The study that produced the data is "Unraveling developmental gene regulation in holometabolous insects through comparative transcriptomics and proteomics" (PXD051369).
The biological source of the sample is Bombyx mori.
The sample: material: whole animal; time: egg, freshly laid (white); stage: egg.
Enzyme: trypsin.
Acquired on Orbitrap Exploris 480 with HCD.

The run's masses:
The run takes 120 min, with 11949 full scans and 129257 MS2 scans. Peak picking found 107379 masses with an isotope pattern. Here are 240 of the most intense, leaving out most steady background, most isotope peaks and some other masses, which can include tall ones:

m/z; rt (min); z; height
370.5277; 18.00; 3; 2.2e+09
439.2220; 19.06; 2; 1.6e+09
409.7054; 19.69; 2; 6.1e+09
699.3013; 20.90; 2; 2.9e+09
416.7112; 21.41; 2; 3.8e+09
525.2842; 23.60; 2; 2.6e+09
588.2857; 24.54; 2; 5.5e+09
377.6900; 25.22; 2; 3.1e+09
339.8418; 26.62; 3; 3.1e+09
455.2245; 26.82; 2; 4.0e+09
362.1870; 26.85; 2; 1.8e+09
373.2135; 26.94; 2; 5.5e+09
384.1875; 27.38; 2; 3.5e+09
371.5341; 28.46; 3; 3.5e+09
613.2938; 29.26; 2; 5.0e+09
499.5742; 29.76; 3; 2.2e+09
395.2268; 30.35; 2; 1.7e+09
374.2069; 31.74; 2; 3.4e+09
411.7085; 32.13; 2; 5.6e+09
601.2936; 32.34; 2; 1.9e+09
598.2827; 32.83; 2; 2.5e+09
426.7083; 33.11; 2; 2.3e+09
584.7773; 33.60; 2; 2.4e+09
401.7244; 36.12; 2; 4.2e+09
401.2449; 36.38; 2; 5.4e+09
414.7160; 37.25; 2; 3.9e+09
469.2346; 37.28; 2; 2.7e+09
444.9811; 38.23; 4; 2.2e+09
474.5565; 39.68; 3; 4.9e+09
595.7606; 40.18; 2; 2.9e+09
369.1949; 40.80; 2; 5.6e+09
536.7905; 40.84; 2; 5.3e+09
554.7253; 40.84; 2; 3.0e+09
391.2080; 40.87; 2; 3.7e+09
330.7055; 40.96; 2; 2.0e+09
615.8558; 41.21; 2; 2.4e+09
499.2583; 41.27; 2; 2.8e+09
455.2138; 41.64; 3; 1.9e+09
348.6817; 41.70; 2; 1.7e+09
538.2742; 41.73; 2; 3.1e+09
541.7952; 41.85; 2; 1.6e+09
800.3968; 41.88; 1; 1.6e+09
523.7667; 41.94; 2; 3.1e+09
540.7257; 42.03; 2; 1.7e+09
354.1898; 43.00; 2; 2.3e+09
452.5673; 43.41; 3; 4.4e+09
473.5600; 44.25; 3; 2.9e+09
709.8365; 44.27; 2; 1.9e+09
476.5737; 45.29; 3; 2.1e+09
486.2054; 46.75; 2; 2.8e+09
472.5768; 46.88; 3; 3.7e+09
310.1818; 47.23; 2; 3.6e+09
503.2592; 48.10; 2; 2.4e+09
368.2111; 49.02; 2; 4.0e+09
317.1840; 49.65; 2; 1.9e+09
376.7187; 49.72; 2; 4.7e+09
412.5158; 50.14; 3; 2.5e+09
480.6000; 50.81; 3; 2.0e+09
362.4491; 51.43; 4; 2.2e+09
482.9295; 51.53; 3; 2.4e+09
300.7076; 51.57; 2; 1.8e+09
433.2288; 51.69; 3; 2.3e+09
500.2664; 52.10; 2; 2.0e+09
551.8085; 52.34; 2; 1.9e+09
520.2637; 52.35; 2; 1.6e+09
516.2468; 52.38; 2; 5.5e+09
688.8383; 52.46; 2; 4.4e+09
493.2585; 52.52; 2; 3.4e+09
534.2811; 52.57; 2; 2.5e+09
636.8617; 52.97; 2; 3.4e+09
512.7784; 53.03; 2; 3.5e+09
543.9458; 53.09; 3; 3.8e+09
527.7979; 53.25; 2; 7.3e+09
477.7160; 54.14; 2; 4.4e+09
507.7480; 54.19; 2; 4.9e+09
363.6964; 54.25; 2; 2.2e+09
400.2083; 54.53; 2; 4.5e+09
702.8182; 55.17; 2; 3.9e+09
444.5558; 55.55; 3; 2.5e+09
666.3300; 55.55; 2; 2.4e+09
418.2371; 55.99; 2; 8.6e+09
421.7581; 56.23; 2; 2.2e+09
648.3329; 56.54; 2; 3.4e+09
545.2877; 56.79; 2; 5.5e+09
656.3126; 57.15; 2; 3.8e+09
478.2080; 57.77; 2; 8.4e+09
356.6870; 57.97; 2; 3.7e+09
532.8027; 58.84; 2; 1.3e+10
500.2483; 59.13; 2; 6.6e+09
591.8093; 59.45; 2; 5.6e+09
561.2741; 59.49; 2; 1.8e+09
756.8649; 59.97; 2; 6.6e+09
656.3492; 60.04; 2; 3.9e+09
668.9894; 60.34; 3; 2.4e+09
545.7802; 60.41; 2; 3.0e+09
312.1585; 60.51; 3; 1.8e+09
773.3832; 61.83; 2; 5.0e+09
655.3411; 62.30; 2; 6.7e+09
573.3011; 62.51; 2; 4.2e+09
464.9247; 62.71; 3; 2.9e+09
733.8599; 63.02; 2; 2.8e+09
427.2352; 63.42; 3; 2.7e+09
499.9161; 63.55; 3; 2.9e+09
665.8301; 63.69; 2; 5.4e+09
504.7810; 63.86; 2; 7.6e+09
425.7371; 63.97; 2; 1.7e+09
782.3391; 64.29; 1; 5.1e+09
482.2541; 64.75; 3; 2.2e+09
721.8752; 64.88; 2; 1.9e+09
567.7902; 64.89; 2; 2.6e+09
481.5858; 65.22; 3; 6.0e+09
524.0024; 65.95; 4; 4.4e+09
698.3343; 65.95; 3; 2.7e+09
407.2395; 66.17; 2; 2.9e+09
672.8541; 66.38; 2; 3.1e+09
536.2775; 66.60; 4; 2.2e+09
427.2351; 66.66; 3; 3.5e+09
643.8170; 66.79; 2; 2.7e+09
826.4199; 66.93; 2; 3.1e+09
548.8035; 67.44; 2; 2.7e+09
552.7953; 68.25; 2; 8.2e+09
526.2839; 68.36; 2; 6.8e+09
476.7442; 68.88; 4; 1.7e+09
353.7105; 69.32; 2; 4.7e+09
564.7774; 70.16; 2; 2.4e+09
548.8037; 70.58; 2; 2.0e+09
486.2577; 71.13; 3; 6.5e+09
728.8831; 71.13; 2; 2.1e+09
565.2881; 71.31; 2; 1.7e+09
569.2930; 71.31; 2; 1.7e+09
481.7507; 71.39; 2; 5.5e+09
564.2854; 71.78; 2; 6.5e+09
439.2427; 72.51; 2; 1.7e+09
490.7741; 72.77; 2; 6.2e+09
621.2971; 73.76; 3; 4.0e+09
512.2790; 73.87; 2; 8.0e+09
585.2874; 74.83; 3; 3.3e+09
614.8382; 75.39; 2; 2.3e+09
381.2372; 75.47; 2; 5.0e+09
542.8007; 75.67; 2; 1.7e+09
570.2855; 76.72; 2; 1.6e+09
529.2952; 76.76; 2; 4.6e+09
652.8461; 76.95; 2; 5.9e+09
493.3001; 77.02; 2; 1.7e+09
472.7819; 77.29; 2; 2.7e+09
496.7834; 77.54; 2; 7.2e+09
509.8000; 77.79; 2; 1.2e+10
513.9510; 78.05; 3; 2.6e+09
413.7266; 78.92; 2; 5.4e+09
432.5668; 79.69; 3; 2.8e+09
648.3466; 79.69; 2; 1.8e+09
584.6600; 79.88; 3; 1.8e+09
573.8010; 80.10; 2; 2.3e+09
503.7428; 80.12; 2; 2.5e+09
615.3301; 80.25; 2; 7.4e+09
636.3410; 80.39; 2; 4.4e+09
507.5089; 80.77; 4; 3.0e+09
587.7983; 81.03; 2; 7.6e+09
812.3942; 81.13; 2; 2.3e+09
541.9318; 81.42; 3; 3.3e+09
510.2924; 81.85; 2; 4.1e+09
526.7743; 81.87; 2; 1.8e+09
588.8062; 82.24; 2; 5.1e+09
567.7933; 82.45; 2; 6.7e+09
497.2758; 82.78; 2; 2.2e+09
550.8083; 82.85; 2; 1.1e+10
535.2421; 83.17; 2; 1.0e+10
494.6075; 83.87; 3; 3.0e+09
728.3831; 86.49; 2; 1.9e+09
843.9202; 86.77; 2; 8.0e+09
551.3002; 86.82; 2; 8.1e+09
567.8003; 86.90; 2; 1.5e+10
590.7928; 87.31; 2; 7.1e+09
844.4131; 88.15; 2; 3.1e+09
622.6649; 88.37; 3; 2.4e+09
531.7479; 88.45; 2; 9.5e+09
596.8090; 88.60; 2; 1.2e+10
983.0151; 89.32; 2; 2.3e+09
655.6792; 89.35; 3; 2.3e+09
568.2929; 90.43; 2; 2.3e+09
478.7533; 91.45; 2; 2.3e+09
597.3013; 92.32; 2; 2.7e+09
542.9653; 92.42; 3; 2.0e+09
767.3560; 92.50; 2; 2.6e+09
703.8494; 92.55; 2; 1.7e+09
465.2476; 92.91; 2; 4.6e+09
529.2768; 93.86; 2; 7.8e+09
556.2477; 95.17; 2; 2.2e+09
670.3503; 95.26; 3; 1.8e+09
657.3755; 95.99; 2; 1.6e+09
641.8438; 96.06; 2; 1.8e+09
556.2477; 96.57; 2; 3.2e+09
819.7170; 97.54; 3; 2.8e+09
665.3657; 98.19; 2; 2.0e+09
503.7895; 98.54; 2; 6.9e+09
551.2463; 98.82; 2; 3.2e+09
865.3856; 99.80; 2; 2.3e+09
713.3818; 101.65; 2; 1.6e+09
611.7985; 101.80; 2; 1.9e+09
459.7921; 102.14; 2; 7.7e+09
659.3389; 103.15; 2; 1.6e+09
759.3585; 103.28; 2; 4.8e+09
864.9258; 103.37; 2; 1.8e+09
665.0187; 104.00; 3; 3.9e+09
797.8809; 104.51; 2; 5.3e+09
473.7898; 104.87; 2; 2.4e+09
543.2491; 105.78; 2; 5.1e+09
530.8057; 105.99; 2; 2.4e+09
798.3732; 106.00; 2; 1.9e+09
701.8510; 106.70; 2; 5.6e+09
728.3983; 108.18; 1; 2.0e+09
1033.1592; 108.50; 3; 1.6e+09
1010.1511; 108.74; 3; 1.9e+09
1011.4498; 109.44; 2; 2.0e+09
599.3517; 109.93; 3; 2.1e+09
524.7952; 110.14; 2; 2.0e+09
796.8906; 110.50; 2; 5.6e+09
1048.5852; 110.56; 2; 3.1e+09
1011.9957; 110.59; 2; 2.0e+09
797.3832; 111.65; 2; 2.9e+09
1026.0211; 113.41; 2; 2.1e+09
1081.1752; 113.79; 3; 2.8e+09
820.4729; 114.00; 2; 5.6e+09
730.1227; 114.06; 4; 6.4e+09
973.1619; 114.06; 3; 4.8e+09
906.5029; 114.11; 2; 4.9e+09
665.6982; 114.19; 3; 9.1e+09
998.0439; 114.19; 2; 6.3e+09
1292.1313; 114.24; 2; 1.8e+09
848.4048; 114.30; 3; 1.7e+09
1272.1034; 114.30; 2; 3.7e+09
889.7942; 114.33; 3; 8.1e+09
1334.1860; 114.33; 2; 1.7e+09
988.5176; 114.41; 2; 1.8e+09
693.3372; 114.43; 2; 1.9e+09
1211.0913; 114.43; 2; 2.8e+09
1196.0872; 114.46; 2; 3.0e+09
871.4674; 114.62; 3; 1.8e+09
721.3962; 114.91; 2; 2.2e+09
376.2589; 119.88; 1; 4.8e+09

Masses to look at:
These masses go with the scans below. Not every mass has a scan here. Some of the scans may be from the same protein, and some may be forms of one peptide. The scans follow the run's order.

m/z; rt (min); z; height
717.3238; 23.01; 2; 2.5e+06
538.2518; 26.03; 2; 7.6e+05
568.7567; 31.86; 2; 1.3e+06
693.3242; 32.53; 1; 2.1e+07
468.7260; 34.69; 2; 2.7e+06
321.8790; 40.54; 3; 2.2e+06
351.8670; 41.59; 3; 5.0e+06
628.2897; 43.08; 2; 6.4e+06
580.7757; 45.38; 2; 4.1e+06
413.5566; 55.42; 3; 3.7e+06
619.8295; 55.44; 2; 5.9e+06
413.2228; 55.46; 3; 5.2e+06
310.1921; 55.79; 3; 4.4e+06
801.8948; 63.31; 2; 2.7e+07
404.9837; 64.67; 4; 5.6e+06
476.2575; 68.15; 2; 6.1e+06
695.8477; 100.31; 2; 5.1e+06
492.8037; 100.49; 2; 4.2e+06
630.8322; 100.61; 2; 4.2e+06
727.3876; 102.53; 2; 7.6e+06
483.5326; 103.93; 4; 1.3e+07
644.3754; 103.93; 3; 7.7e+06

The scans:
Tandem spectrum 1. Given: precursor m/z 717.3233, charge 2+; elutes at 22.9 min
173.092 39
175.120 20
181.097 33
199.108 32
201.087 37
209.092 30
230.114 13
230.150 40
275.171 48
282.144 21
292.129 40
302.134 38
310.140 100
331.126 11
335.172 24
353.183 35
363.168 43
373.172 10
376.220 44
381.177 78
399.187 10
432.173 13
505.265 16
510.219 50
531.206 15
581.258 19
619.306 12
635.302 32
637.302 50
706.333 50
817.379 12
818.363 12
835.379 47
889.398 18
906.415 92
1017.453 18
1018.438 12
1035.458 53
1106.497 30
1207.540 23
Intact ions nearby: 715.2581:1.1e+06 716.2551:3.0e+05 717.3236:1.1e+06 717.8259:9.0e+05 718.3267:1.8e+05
Ion assignments: 173.092 -> internal-TA | 199.108 -> a(2) | 201.087 -> internal-AE | 209.092 -> b(2)-H2O | 230.150 -> internal-TK | 275.171 -> y(2) | 302.134 -> internal-TAE | 310.140 -> b(3)-H2O | 331.126 -> internal-ESN | 373.172 -> internal-TAEA | 376.220 -> y(3) | 381.177 -> b(4)-H2O | 399.187 -> b(4) | 432.173 -> internal-SNET | 505.265 -> y(4) | 510.219 -> b(5)-H2O | 581.258 -> b(6)-H2O | 619.306 -> y(5) | 706.333 -> y(6) | 835.379 -> y(7) | 889.398 -> y(8)-NH3 | 906.415 -> y(8) | 1017.453 -> y(9)-H2O | 1018.438 -> y(9)-NH3 | 1035.458 -> y(9) | 1106.497 -> y(10) | 1207.540 -> y(11)
Best match: EPTAEAESNETKQ, probability 0.75; else anything else, probability 0.25

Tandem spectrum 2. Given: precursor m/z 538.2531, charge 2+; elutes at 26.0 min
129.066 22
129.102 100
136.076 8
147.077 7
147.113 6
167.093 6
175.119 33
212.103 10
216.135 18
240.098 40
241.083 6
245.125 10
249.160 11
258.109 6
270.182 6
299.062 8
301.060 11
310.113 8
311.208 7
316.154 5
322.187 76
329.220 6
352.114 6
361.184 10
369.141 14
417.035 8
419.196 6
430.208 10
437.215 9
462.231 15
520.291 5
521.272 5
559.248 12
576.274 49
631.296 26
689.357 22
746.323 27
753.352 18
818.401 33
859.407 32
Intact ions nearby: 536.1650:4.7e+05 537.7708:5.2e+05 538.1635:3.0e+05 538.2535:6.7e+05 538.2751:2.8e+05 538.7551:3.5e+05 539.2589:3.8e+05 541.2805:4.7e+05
Ion assignments: 175.119 -> y(1) | 240.098 -> b(2)-H2O | 241.083 -> b(2)-NH3 | 258.109 -> b(2) | 361.184 -> y(3) | 369.141 -> b(3)-H2O | 462.231 -> y(4) | 559.248 -> y(5)-NH3 | 576.274 -> y(5) | 689.357 -> y(6) | 818.401 -> y(7)
Best match: EQEINTGER, probability 0.99

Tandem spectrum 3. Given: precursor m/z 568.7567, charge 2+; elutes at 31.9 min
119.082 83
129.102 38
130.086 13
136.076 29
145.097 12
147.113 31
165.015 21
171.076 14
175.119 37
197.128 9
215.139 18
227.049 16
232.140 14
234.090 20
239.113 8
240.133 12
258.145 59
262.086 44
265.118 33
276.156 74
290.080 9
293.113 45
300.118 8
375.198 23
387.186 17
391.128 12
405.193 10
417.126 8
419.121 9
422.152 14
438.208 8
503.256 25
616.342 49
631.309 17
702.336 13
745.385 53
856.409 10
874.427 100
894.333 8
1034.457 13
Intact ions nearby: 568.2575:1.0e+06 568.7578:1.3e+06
Ion assignments: 175.119 -> y(1) | 234.090 -> a(2) | 262.086 -> b(2) | 375.198 -> y(3) | 391.128 -> b(3) | 419.121 -> internal-C(+57.02)EE | 503.256 -> y(4) | 616.342 -> y(5) | 745.385 -> y(6) | 856.409 -> y(7)-H2O | 874.427 -> y(7) | 1034.457 -> y(8)
Best match: TC(+57.02)EELQAER as its M+1 isotope, probability 0.99

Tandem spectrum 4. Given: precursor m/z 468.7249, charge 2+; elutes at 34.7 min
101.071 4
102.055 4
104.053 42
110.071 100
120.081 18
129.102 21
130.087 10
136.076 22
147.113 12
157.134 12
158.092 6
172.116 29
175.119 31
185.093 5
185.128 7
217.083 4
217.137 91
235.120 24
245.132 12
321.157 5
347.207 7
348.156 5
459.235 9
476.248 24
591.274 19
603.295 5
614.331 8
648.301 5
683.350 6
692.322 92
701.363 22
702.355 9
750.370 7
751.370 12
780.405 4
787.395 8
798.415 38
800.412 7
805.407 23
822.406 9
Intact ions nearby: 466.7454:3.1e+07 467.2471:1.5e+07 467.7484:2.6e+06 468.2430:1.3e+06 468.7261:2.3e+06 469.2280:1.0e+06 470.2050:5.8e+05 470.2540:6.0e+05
Ion assignments: 102.055 -> Imm-E | 104.053 -> Imm-M | 158.092 -> y(1)-NH3 | 175.119 -> y(1) | 217.083 -> internal-TD | 217.137 -> a(2) | 245.132 -> b(2) | 347.207 -> y(3) | 476.248 -> y(4) | 591.274 -> y(5) | 692.322 -> y(6) | 787.395 -> y(7)-H2O | 805.407 -> y(7)
Best match: MLTDETAR, probability 0.99

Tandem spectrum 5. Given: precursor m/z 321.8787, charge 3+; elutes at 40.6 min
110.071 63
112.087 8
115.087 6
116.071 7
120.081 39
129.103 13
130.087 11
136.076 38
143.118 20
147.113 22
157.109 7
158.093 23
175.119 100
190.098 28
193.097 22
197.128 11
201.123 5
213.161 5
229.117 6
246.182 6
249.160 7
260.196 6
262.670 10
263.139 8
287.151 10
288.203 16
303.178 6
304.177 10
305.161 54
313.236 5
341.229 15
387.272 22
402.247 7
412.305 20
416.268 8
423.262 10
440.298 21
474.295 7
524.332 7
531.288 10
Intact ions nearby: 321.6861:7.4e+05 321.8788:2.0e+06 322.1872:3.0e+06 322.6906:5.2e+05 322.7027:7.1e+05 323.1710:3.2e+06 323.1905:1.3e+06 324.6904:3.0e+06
Ion assignments: 110.071 -> Imm-H | 112.087 -> Imm-R-NH3 | 157.109 -> y(1)-H2O | 158.093 -> y(1)-NH3 | 175.119 -> y(1) | 213.161 -> internal-VL | 262.670 -> y(4)^2 | 288.203 -> y(2) | 313.236 -> a(3) | 341.229 -> b(3) | 387.272 -> y(3) | 412.305 -> a(4) | 440.298 -> b(4) | 524.332 -> y(4)
Best match: RLAVHVLR, probability 0.99

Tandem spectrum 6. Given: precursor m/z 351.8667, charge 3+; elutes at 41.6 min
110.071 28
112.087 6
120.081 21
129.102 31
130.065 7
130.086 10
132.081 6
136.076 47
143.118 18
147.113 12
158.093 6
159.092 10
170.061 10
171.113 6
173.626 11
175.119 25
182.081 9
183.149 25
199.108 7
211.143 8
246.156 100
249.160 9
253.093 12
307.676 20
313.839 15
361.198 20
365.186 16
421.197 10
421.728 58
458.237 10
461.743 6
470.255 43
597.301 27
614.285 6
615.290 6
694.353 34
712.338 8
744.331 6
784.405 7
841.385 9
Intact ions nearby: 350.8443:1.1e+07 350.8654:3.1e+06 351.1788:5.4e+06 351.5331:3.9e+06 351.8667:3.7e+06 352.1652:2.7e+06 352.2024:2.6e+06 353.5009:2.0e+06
Ion assignments: 112.087 -> Imm-R-NH3 | 158.093 -> y(1)-NH3 | 175.119 -> y(1) | 183.149 -> a(2) | 211.143 -> b(2) | 246.156 -> y(2) | 307.676 -> y(5)^2 | 313.839 -> y(8)^3 | 365.186 -> y(6)^2 | 421.728 -> y(7)^2 | 458.237 -> y(4) | 461.743 -> y(8)-NH3^2 | 470.255 -> y(8)^2 | 694.353 -> internal-PLDRPD | 712.338 -> y(6)-NH3
Best match: LPLDRPDAR as its M+1 isotope, probability 0.99

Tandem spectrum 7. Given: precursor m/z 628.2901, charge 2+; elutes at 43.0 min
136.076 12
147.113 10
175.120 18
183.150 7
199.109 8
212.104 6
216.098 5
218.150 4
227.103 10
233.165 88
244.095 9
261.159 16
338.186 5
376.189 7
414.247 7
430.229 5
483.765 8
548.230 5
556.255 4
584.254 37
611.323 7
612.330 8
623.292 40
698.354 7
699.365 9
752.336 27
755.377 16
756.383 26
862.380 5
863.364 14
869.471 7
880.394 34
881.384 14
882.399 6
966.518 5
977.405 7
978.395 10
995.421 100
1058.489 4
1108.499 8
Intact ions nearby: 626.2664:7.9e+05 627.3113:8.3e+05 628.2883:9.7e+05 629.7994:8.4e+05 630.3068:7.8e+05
Ion assignments: 136.076 -> Imm-Y | 175.120 -> y(1) | 216.098 -> internal-DQ-CO | 233.165 -> a(2) | 244.095 -> internal-DQ | 261.159 -> b(2) | 338.186 -> y(2) | 376.189 -> b(3) | 623.292 -> y(5) | 752.336 -> y(6) | 862.380 -> y(7)-H2O | 863.364 -> y(7)-NH3 | 880.394 -> y(7) | 977.405 -> y(8)-H2O | 978.395 -> y(8)-NH3 | 995.421 -> y(8) | 1108.499 -> y(9)
Best match: FIDQEGNNYR, probability 0.99

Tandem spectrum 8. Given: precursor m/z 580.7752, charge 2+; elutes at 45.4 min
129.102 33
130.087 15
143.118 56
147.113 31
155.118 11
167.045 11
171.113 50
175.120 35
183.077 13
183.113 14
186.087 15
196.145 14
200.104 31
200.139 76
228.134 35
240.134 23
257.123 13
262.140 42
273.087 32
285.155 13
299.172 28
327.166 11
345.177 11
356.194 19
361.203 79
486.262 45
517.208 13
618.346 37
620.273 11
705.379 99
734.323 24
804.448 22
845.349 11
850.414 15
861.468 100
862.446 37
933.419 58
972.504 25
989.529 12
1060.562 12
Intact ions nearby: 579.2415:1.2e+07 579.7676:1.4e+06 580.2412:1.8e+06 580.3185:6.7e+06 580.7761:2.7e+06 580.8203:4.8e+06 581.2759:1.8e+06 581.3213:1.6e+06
Ion assignments: 175.120 -> y(1) | 200.139 -> a(2) | 228.134 -> b(2) | 299.172 -> b(3) | 361.203 -> y(2) | 734.323 -> y(6) | 845.349 -> y(7)-NH3 | 933.419 -> y(8)
Best match: NLAQNSGDWR, probability 0.99
Apparently also in the isolation window: VAQGVSGSIVDK (2+, m/z 580.32): 147.113 -> y(1) | 171.113 -> b(2) | 262.140 -> y(2) | 356.194 -> b(4) | 618.346 -> y(6) | 705.379 -> y(7) | 804.448 -> y(8) | 861.468 -> y(9) | 989.529 -> y(10) | 1060.562 -> y(11)

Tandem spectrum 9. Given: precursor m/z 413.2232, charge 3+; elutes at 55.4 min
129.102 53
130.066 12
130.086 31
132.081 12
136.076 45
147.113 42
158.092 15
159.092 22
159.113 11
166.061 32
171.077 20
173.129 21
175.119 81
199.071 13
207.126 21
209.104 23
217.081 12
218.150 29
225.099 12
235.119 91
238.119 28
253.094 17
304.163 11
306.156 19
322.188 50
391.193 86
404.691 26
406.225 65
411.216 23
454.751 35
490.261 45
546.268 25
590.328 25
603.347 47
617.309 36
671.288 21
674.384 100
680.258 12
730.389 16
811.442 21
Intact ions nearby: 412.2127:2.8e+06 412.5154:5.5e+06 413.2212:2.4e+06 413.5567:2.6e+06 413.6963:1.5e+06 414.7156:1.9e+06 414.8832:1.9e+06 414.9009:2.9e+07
Ion assignments: 158.092 -> y(1)-NH3 | 175.119 -> y(1) | 199.071 -> b(2)-H2O | 207.126 -> internal-PH-CO | 209.104 -> internal-HA | 217.081 -> b(2) | 235.119 -> internal-PH | 304.163 -> y(2) | 306.156 -> internal-PHA | 322.188 -> internal-HAL | 391.193 -> y(3) | 406.225 -> y(7)^2 | 454.751 -> y(8)^2 | 490.261 -> y(4) | 546.268 -> b(5)-H2O | 603.347 -> y(5) | 617.309 -> b(6)-H2O | 674.384 -> y(6) | 730.389 -> b(7)-H2O | 811.442 -> y(7)
Best match: ESLPHALVSER, probability 0.99

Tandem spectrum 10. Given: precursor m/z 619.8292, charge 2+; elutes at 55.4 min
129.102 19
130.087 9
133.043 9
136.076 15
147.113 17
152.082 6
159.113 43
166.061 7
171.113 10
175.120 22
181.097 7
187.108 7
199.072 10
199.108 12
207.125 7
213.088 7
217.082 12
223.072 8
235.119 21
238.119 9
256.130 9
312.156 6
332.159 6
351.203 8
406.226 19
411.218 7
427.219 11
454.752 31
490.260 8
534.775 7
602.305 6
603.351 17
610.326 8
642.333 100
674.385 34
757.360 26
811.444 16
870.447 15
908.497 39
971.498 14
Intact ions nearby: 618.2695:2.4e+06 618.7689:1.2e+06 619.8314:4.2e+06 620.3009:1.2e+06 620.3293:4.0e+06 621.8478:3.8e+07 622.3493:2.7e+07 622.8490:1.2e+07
Ion assignments: 175.120 -> y(1) | 199.072 -> b(2)-H2O | 217.082 -> b(2) | 312.156 -> b(3)-H2O | 406.226 -> y(7)^2 | 427.219 -> b(4) | 454.752 -> y(8)^2 | 490.260 -> y(4) | 603.351 -> y(5) | 610.326 -> prec-H2O^2 | 674.385 -> y(6) | 811.444 -> y(7) | 908.497 -> y(8)
Best match: ESLPHALVSER as its M+1 isotope, probability 0.99

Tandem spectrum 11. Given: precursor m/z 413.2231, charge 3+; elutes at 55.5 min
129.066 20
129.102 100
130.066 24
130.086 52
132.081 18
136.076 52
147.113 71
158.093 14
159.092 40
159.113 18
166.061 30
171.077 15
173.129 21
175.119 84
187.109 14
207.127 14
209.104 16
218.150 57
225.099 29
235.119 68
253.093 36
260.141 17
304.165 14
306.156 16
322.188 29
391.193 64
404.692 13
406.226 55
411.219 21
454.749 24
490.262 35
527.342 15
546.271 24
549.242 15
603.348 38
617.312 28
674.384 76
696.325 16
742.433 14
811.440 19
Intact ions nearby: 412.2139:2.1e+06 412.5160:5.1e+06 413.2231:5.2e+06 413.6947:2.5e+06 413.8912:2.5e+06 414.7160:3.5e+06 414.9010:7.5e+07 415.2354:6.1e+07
Same precursor as scan 9 and at about the same time. Shared peaks include scan 9's y(2), y(3), y(4), y(5), y(6), y(7), y(7)^2 and y(8)^2.
Ion assignments: 158.093 -> y(1)-NH3 | 175.119 -> y(1) | 304.165 -> y(2) | 306.156 -> internal-PHA | 322.188 -> internal-HAL | 391.193 -> y(3) | 406.226 -> y(7)^2 | 454.749 -> y(8)^2 | 490.262 -> y(4) | 546.271 -> b(5)-H2O | 603.348 -> y(5) | 617.312 -> b(6)-H2O | 674.384 -> y(6) | 811.440 -> y(7)
Best match: ESLPHALVSER, probability 0.99

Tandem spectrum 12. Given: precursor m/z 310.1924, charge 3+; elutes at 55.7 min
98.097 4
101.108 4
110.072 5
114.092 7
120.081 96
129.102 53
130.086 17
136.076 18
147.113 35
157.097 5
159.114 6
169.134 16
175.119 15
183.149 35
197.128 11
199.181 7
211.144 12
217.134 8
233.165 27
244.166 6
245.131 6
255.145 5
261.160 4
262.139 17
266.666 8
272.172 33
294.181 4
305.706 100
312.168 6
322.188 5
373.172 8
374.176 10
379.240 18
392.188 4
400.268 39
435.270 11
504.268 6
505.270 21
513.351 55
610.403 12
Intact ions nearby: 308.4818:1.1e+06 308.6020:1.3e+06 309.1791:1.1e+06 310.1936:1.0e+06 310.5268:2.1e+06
Ion assignments: no assignments
Best match: unidentified

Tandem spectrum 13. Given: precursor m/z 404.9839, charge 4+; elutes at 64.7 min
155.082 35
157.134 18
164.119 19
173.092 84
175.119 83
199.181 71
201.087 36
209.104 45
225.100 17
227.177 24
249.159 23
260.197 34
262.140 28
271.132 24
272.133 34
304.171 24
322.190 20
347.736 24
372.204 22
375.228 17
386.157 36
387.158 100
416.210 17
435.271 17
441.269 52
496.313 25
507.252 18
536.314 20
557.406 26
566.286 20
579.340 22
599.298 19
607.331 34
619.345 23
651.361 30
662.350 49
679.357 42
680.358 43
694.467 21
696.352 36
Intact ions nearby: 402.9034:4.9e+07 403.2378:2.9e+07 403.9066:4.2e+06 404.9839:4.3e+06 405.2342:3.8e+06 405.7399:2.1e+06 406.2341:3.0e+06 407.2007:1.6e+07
Ion assignments: 260.197 -> y(2) | 347.736 -> y(6)^2 | 496.313 -> y(9)^2 | 557.406 -> y(5) | 566.286 -> b(11)^2 | 679.357 -> b(13)^2 | 694.467 -> y(6)
Best match: TQAHTSPSLHALLLK, probability 0.90

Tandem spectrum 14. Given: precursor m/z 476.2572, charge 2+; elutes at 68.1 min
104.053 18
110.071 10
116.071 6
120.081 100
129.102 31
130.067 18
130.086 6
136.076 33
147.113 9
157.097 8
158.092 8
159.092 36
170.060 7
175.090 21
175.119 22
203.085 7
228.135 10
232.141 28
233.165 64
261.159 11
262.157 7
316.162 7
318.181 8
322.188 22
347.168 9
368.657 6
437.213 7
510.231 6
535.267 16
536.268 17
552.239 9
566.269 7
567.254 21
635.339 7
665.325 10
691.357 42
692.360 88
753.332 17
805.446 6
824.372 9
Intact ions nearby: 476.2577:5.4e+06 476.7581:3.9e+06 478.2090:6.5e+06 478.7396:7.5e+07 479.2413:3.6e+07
Ion assignments: 104.053 -> Imm-M | 120.081 -> Imm-F | 129.102 -> internal-GV-CO | 157.097 -> internal-GV | 158.092 -> y(1)-NH3 | 175.090 -> internal-AM-CO | 175.119 -> y(1) | 203.085 -> internal-AM | 228.135 -> internal-GVA | 232.141 -> y(2) | 233.165 -> a(2) | 261.159 -> b(2) | 316.162 -> y(3)-NH3 | 318.181 -> b(3) | 535.267 -> y(5) | 691.357 -> y(7)
Best match: FIGVAMTGR, probability 0.99

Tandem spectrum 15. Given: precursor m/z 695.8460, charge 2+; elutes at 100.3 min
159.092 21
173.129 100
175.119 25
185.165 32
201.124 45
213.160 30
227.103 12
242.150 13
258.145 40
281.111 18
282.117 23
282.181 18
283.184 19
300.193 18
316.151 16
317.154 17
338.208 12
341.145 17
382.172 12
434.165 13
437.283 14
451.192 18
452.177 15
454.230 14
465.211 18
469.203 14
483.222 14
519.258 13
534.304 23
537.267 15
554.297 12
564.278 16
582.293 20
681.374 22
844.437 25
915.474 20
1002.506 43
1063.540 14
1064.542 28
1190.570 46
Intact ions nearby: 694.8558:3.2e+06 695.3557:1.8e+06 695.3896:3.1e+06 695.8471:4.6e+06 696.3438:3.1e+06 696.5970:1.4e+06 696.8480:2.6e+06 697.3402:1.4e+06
Ion assignments: 173.129 -> a(2) | 175.119 -> y(1) | 201.124 -> b(2) | 258.145 -> b(3) | 534.304 -> y(4) | 681.374 -> y(5) | 844.437 -> y(6) | 915.474 -> y(7) | 1002.506 -> y(8) | 1190.570 -> y(10)
Best match: SIGMSAYFPYVR, probability 0.99

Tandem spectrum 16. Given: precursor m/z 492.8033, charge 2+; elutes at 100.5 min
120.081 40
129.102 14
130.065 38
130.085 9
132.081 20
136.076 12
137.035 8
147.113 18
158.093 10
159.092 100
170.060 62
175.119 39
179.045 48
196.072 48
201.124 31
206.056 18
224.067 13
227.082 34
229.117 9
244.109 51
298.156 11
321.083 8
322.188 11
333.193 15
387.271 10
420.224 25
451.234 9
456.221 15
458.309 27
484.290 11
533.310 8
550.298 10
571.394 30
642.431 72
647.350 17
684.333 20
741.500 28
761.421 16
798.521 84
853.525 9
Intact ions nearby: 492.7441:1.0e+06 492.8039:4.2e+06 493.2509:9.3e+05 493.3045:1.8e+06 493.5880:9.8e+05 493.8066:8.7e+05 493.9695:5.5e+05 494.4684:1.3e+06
Ion assignments: 158.093 -> y(1)-NH3 | 159.092 -> Imm-W | 175.119 -> y(1) | 244.109 -> b(2) | 387.271 -> y(3) | 458.309 -> y(4) | 484.290 -> prec-NH3^2 | 571.394 -> y(5) | 642.431 -> y(6) | 741.500 -> y(7) | 798.521 -> y(8)
Best match: WGVALALVR, probability 0.99

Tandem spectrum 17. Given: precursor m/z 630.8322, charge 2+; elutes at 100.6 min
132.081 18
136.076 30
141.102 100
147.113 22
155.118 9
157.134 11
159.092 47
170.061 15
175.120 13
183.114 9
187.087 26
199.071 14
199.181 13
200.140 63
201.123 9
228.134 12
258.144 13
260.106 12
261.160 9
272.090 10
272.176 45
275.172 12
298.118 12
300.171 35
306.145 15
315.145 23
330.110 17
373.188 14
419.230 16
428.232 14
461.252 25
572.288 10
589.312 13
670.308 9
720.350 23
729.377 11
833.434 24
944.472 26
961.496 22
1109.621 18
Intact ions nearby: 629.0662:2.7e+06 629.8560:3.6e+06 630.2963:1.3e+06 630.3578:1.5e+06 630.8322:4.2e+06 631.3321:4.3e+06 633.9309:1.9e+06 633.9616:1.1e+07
Ion assignments: 147.113 -> y(1) | 159.092 -> Imm-W | 258.144 -> y(2)-NH3 | 272.176 -> a(2) | 275.172 -> y(2) | 300.171 -> b(2) | 428.232 -> b(3) | 461.252 -> y(3) | 572.288 -> y(4)-NH3 | 589.312 -> y(4) | 720.350 -> y(5) | 833.434 -> y(6) | 944.472 -> y(7)-NH3 | 961.496 -> y(7)
Best match: LWQLMQWQK, probability 0.99

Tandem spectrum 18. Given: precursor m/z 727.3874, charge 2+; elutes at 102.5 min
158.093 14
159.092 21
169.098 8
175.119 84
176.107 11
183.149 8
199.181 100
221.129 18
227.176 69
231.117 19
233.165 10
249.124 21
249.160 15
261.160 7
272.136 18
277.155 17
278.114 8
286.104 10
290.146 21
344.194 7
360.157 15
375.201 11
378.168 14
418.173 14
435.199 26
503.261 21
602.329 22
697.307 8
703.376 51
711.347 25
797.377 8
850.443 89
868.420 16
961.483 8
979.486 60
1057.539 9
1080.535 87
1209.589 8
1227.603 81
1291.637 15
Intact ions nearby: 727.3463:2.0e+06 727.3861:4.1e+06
Ion assignments: 158.093 -> y(1)-NH3 | 175.119 -> y(1) | 199.181 -> a(2) | 221.129 -> internal-FT-CO | 227.176 -> b(2) | 233.165 -> internal-LF-CO | 249.124 -> internal-FT | 261.160 -> internal-LF | 360.157 -> internal-FTE-H2O | 375.201 -> y(3) | 378.168 -> internal-FTE | 503.261 -> y(4) | 602.329 -> y(5) | 703.376 -> y(6) | 850.443 -> y(7) | 961.483 -> y(8)-H2O | 979.486 -> y(8) | 1080.535 -> y(9) | 1209.589 -> y(10)-H2O | 1227.603 -> y(10)
Best match: LLFTEFTVQAER, probability 0.99

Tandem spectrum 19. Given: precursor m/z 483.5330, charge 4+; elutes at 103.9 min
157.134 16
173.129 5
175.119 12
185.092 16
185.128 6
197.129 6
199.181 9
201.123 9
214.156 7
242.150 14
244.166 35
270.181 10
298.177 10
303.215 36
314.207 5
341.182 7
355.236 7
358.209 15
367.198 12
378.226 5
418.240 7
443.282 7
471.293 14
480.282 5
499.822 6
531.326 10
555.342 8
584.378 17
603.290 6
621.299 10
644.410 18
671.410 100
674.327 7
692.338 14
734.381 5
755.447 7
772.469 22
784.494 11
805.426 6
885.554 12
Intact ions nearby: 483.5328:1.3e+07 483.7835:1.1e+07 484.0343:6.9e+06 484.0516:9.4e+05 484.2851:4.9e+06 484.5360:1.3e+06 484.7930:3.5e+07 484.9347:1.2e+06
Ion assignments: 175.119 -> y(1) | 303.215 -> y(2) | 355.236 -> internal-LQL | 378.226 -> y(6)-NH3^2 | 418.240 -> y(3) | 443.282 -> y(7)^2 | 499.822 -> y(8)^2 | 531.326 -> y(4) | 555.342 -> y(9)-NH3^2 | 603.290 -> b(6)-H2O | 621.299 -> b(6) | 644.410 -> y(5) | 674.327 -> b(7)-H2O | 692.338 -> b(7) | 755.447 -> y(6)-NH3 | 772.469 -> y(6) | 805.426 -> b(8) | 885.554 -> y(7)
Best match: APVHESALQLLQLLDKR, probability 0.99

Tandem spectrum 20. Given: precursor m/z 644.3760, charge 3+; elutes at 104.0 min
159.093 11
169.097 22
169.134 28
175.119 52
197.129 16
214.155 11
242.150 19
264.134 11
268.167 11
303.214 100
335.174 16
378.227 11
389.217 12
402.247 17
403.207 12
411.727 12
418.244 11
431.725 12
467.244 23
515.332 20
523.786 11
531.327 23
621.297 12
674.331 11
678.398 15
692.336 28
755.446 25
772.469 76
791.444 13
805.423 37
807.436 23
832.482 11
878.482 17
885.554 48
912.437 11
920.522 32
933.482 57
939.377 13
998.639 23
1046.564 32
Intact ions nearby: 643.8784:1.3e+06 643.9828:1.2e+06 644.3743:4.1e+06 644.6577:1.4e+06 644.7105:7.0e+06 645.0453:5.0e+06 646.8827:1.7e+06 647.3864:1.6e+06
The same neutral mass as scan 19, at another charge and at about the same time. Shared peaks include that scan's b(7), b(8), y(1), y(2), y(3), y(4), y(6) and y(7).
Ion assignments: 169.097 -> b(2) | 169.134 -> internal-PV-CO | 175.119 -> y(1) | 197.129 -> internal-PV | 214.155 -> internal-LQ-CO | 242.150 -> internal-LQ | 268.167 -> b(3) | 303.214 -> y(2) | 378.227 -> y(6)-NH3^2 | 418.244 -> y(3) | 467.244 -> b(9)^2 | 523.786 -> b(10)^2 | 531.327 -> y(4) | 621.297 -> b(6) | 674.331 -> b(7)-H2O | 692.336 -> b(7) | 755.446 -> y(6)-NH3 | 772.469 -> y(6) | 805.423 -> b(8) | 832.482 -> y(14)^2 | 885.554 -> y(7) | 933.482 -> b(9) | 998.639 -> y(8) | 1046.564 -> b(10)
Best match: APVHESALQLLQLLDKR, probability 0.99

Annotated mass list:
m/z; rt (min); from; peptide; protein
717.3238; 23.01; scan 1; EPTAEAESNETKQ (uncertain); -
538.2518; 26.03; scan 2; EQEINTGER; Protein furry (A0A8R2QVL9)
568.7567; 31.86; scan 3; TC(+57.02)EELQAER as its M+1 isotope; Protein furry (A0A8R2QVL9)
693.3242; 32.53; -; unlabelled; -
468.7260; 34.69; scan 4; MLTDETAR; Protein furry (A0A8R2QVL9)
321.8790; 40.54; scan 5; RLAVHVLR; Protein furry (A0A8R2QVL9)
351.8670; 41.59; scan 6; LPLDRPDAR as its M+1 isotope; Protein furry (A0A8R2QVL9)
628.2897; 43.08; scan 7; FIDQEGNNYR; Protein furry (A0A8R2QVL9)
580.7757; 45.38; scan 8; NLAQNSGDWR; Protein furry (A0A8R2QVL9)
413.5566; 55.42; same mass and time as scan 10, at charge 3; ESLPHALVSER as its M+1 isotope; Protein furry (A0A8R2QVL9)
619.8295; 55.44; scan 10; ESLPHALVSER as its M+1 isotope; Protein furry (A0A8R2QVL9)
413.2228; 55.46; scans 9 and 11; ESLPHALVSER; Protein furry (A0A8R2QVL9)
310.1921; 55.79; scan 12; unlabelled; -
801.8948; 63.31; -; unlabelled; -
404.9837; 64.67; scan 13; TQAHTSPSLHALLLK; Protein furry (A0A8R2QVL9)
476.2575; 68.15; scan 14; FIGVAMTGR; Protein furry (A0A8R2QVL9)
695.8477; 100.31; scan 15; SIGMSAYFPYVR; Protein furry (A0A8R2QVL9)
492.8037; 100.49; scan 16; WGVALALVR; Protein furry (A0A8R2QVL9)
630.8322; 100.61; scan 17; LWQLMQWQK; Protein furry (A0A8R2QVL9)
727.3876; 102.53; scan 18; LLFTEFTVQAER; Protein furry (A0A8R2QVL9)
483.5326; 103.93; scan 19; APVHESALQLLQLLDKR; Protein furry (A0A8R2QVL9)
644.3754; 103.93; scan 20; APVHESALQLLQLLDKR; Protein furry (A0A8R2QVL9)

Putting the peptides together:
- Scans 2, 3, 4, 5, 6, 7, 8, 9, 10, 11, 13, 14, 15, 16, 17, 18, 19 and 20: 15 peptides of Protein furry (A0A8R2QVL9). These scans cover residues 73-82, 125-136, 231-239, 614-633, 662-670, 809-816, 1391-1407, 1995-2005, 2032-2040, 2232-2240, 2246-2260, 2427-2436 and 2959-2976 of its 3046 residues.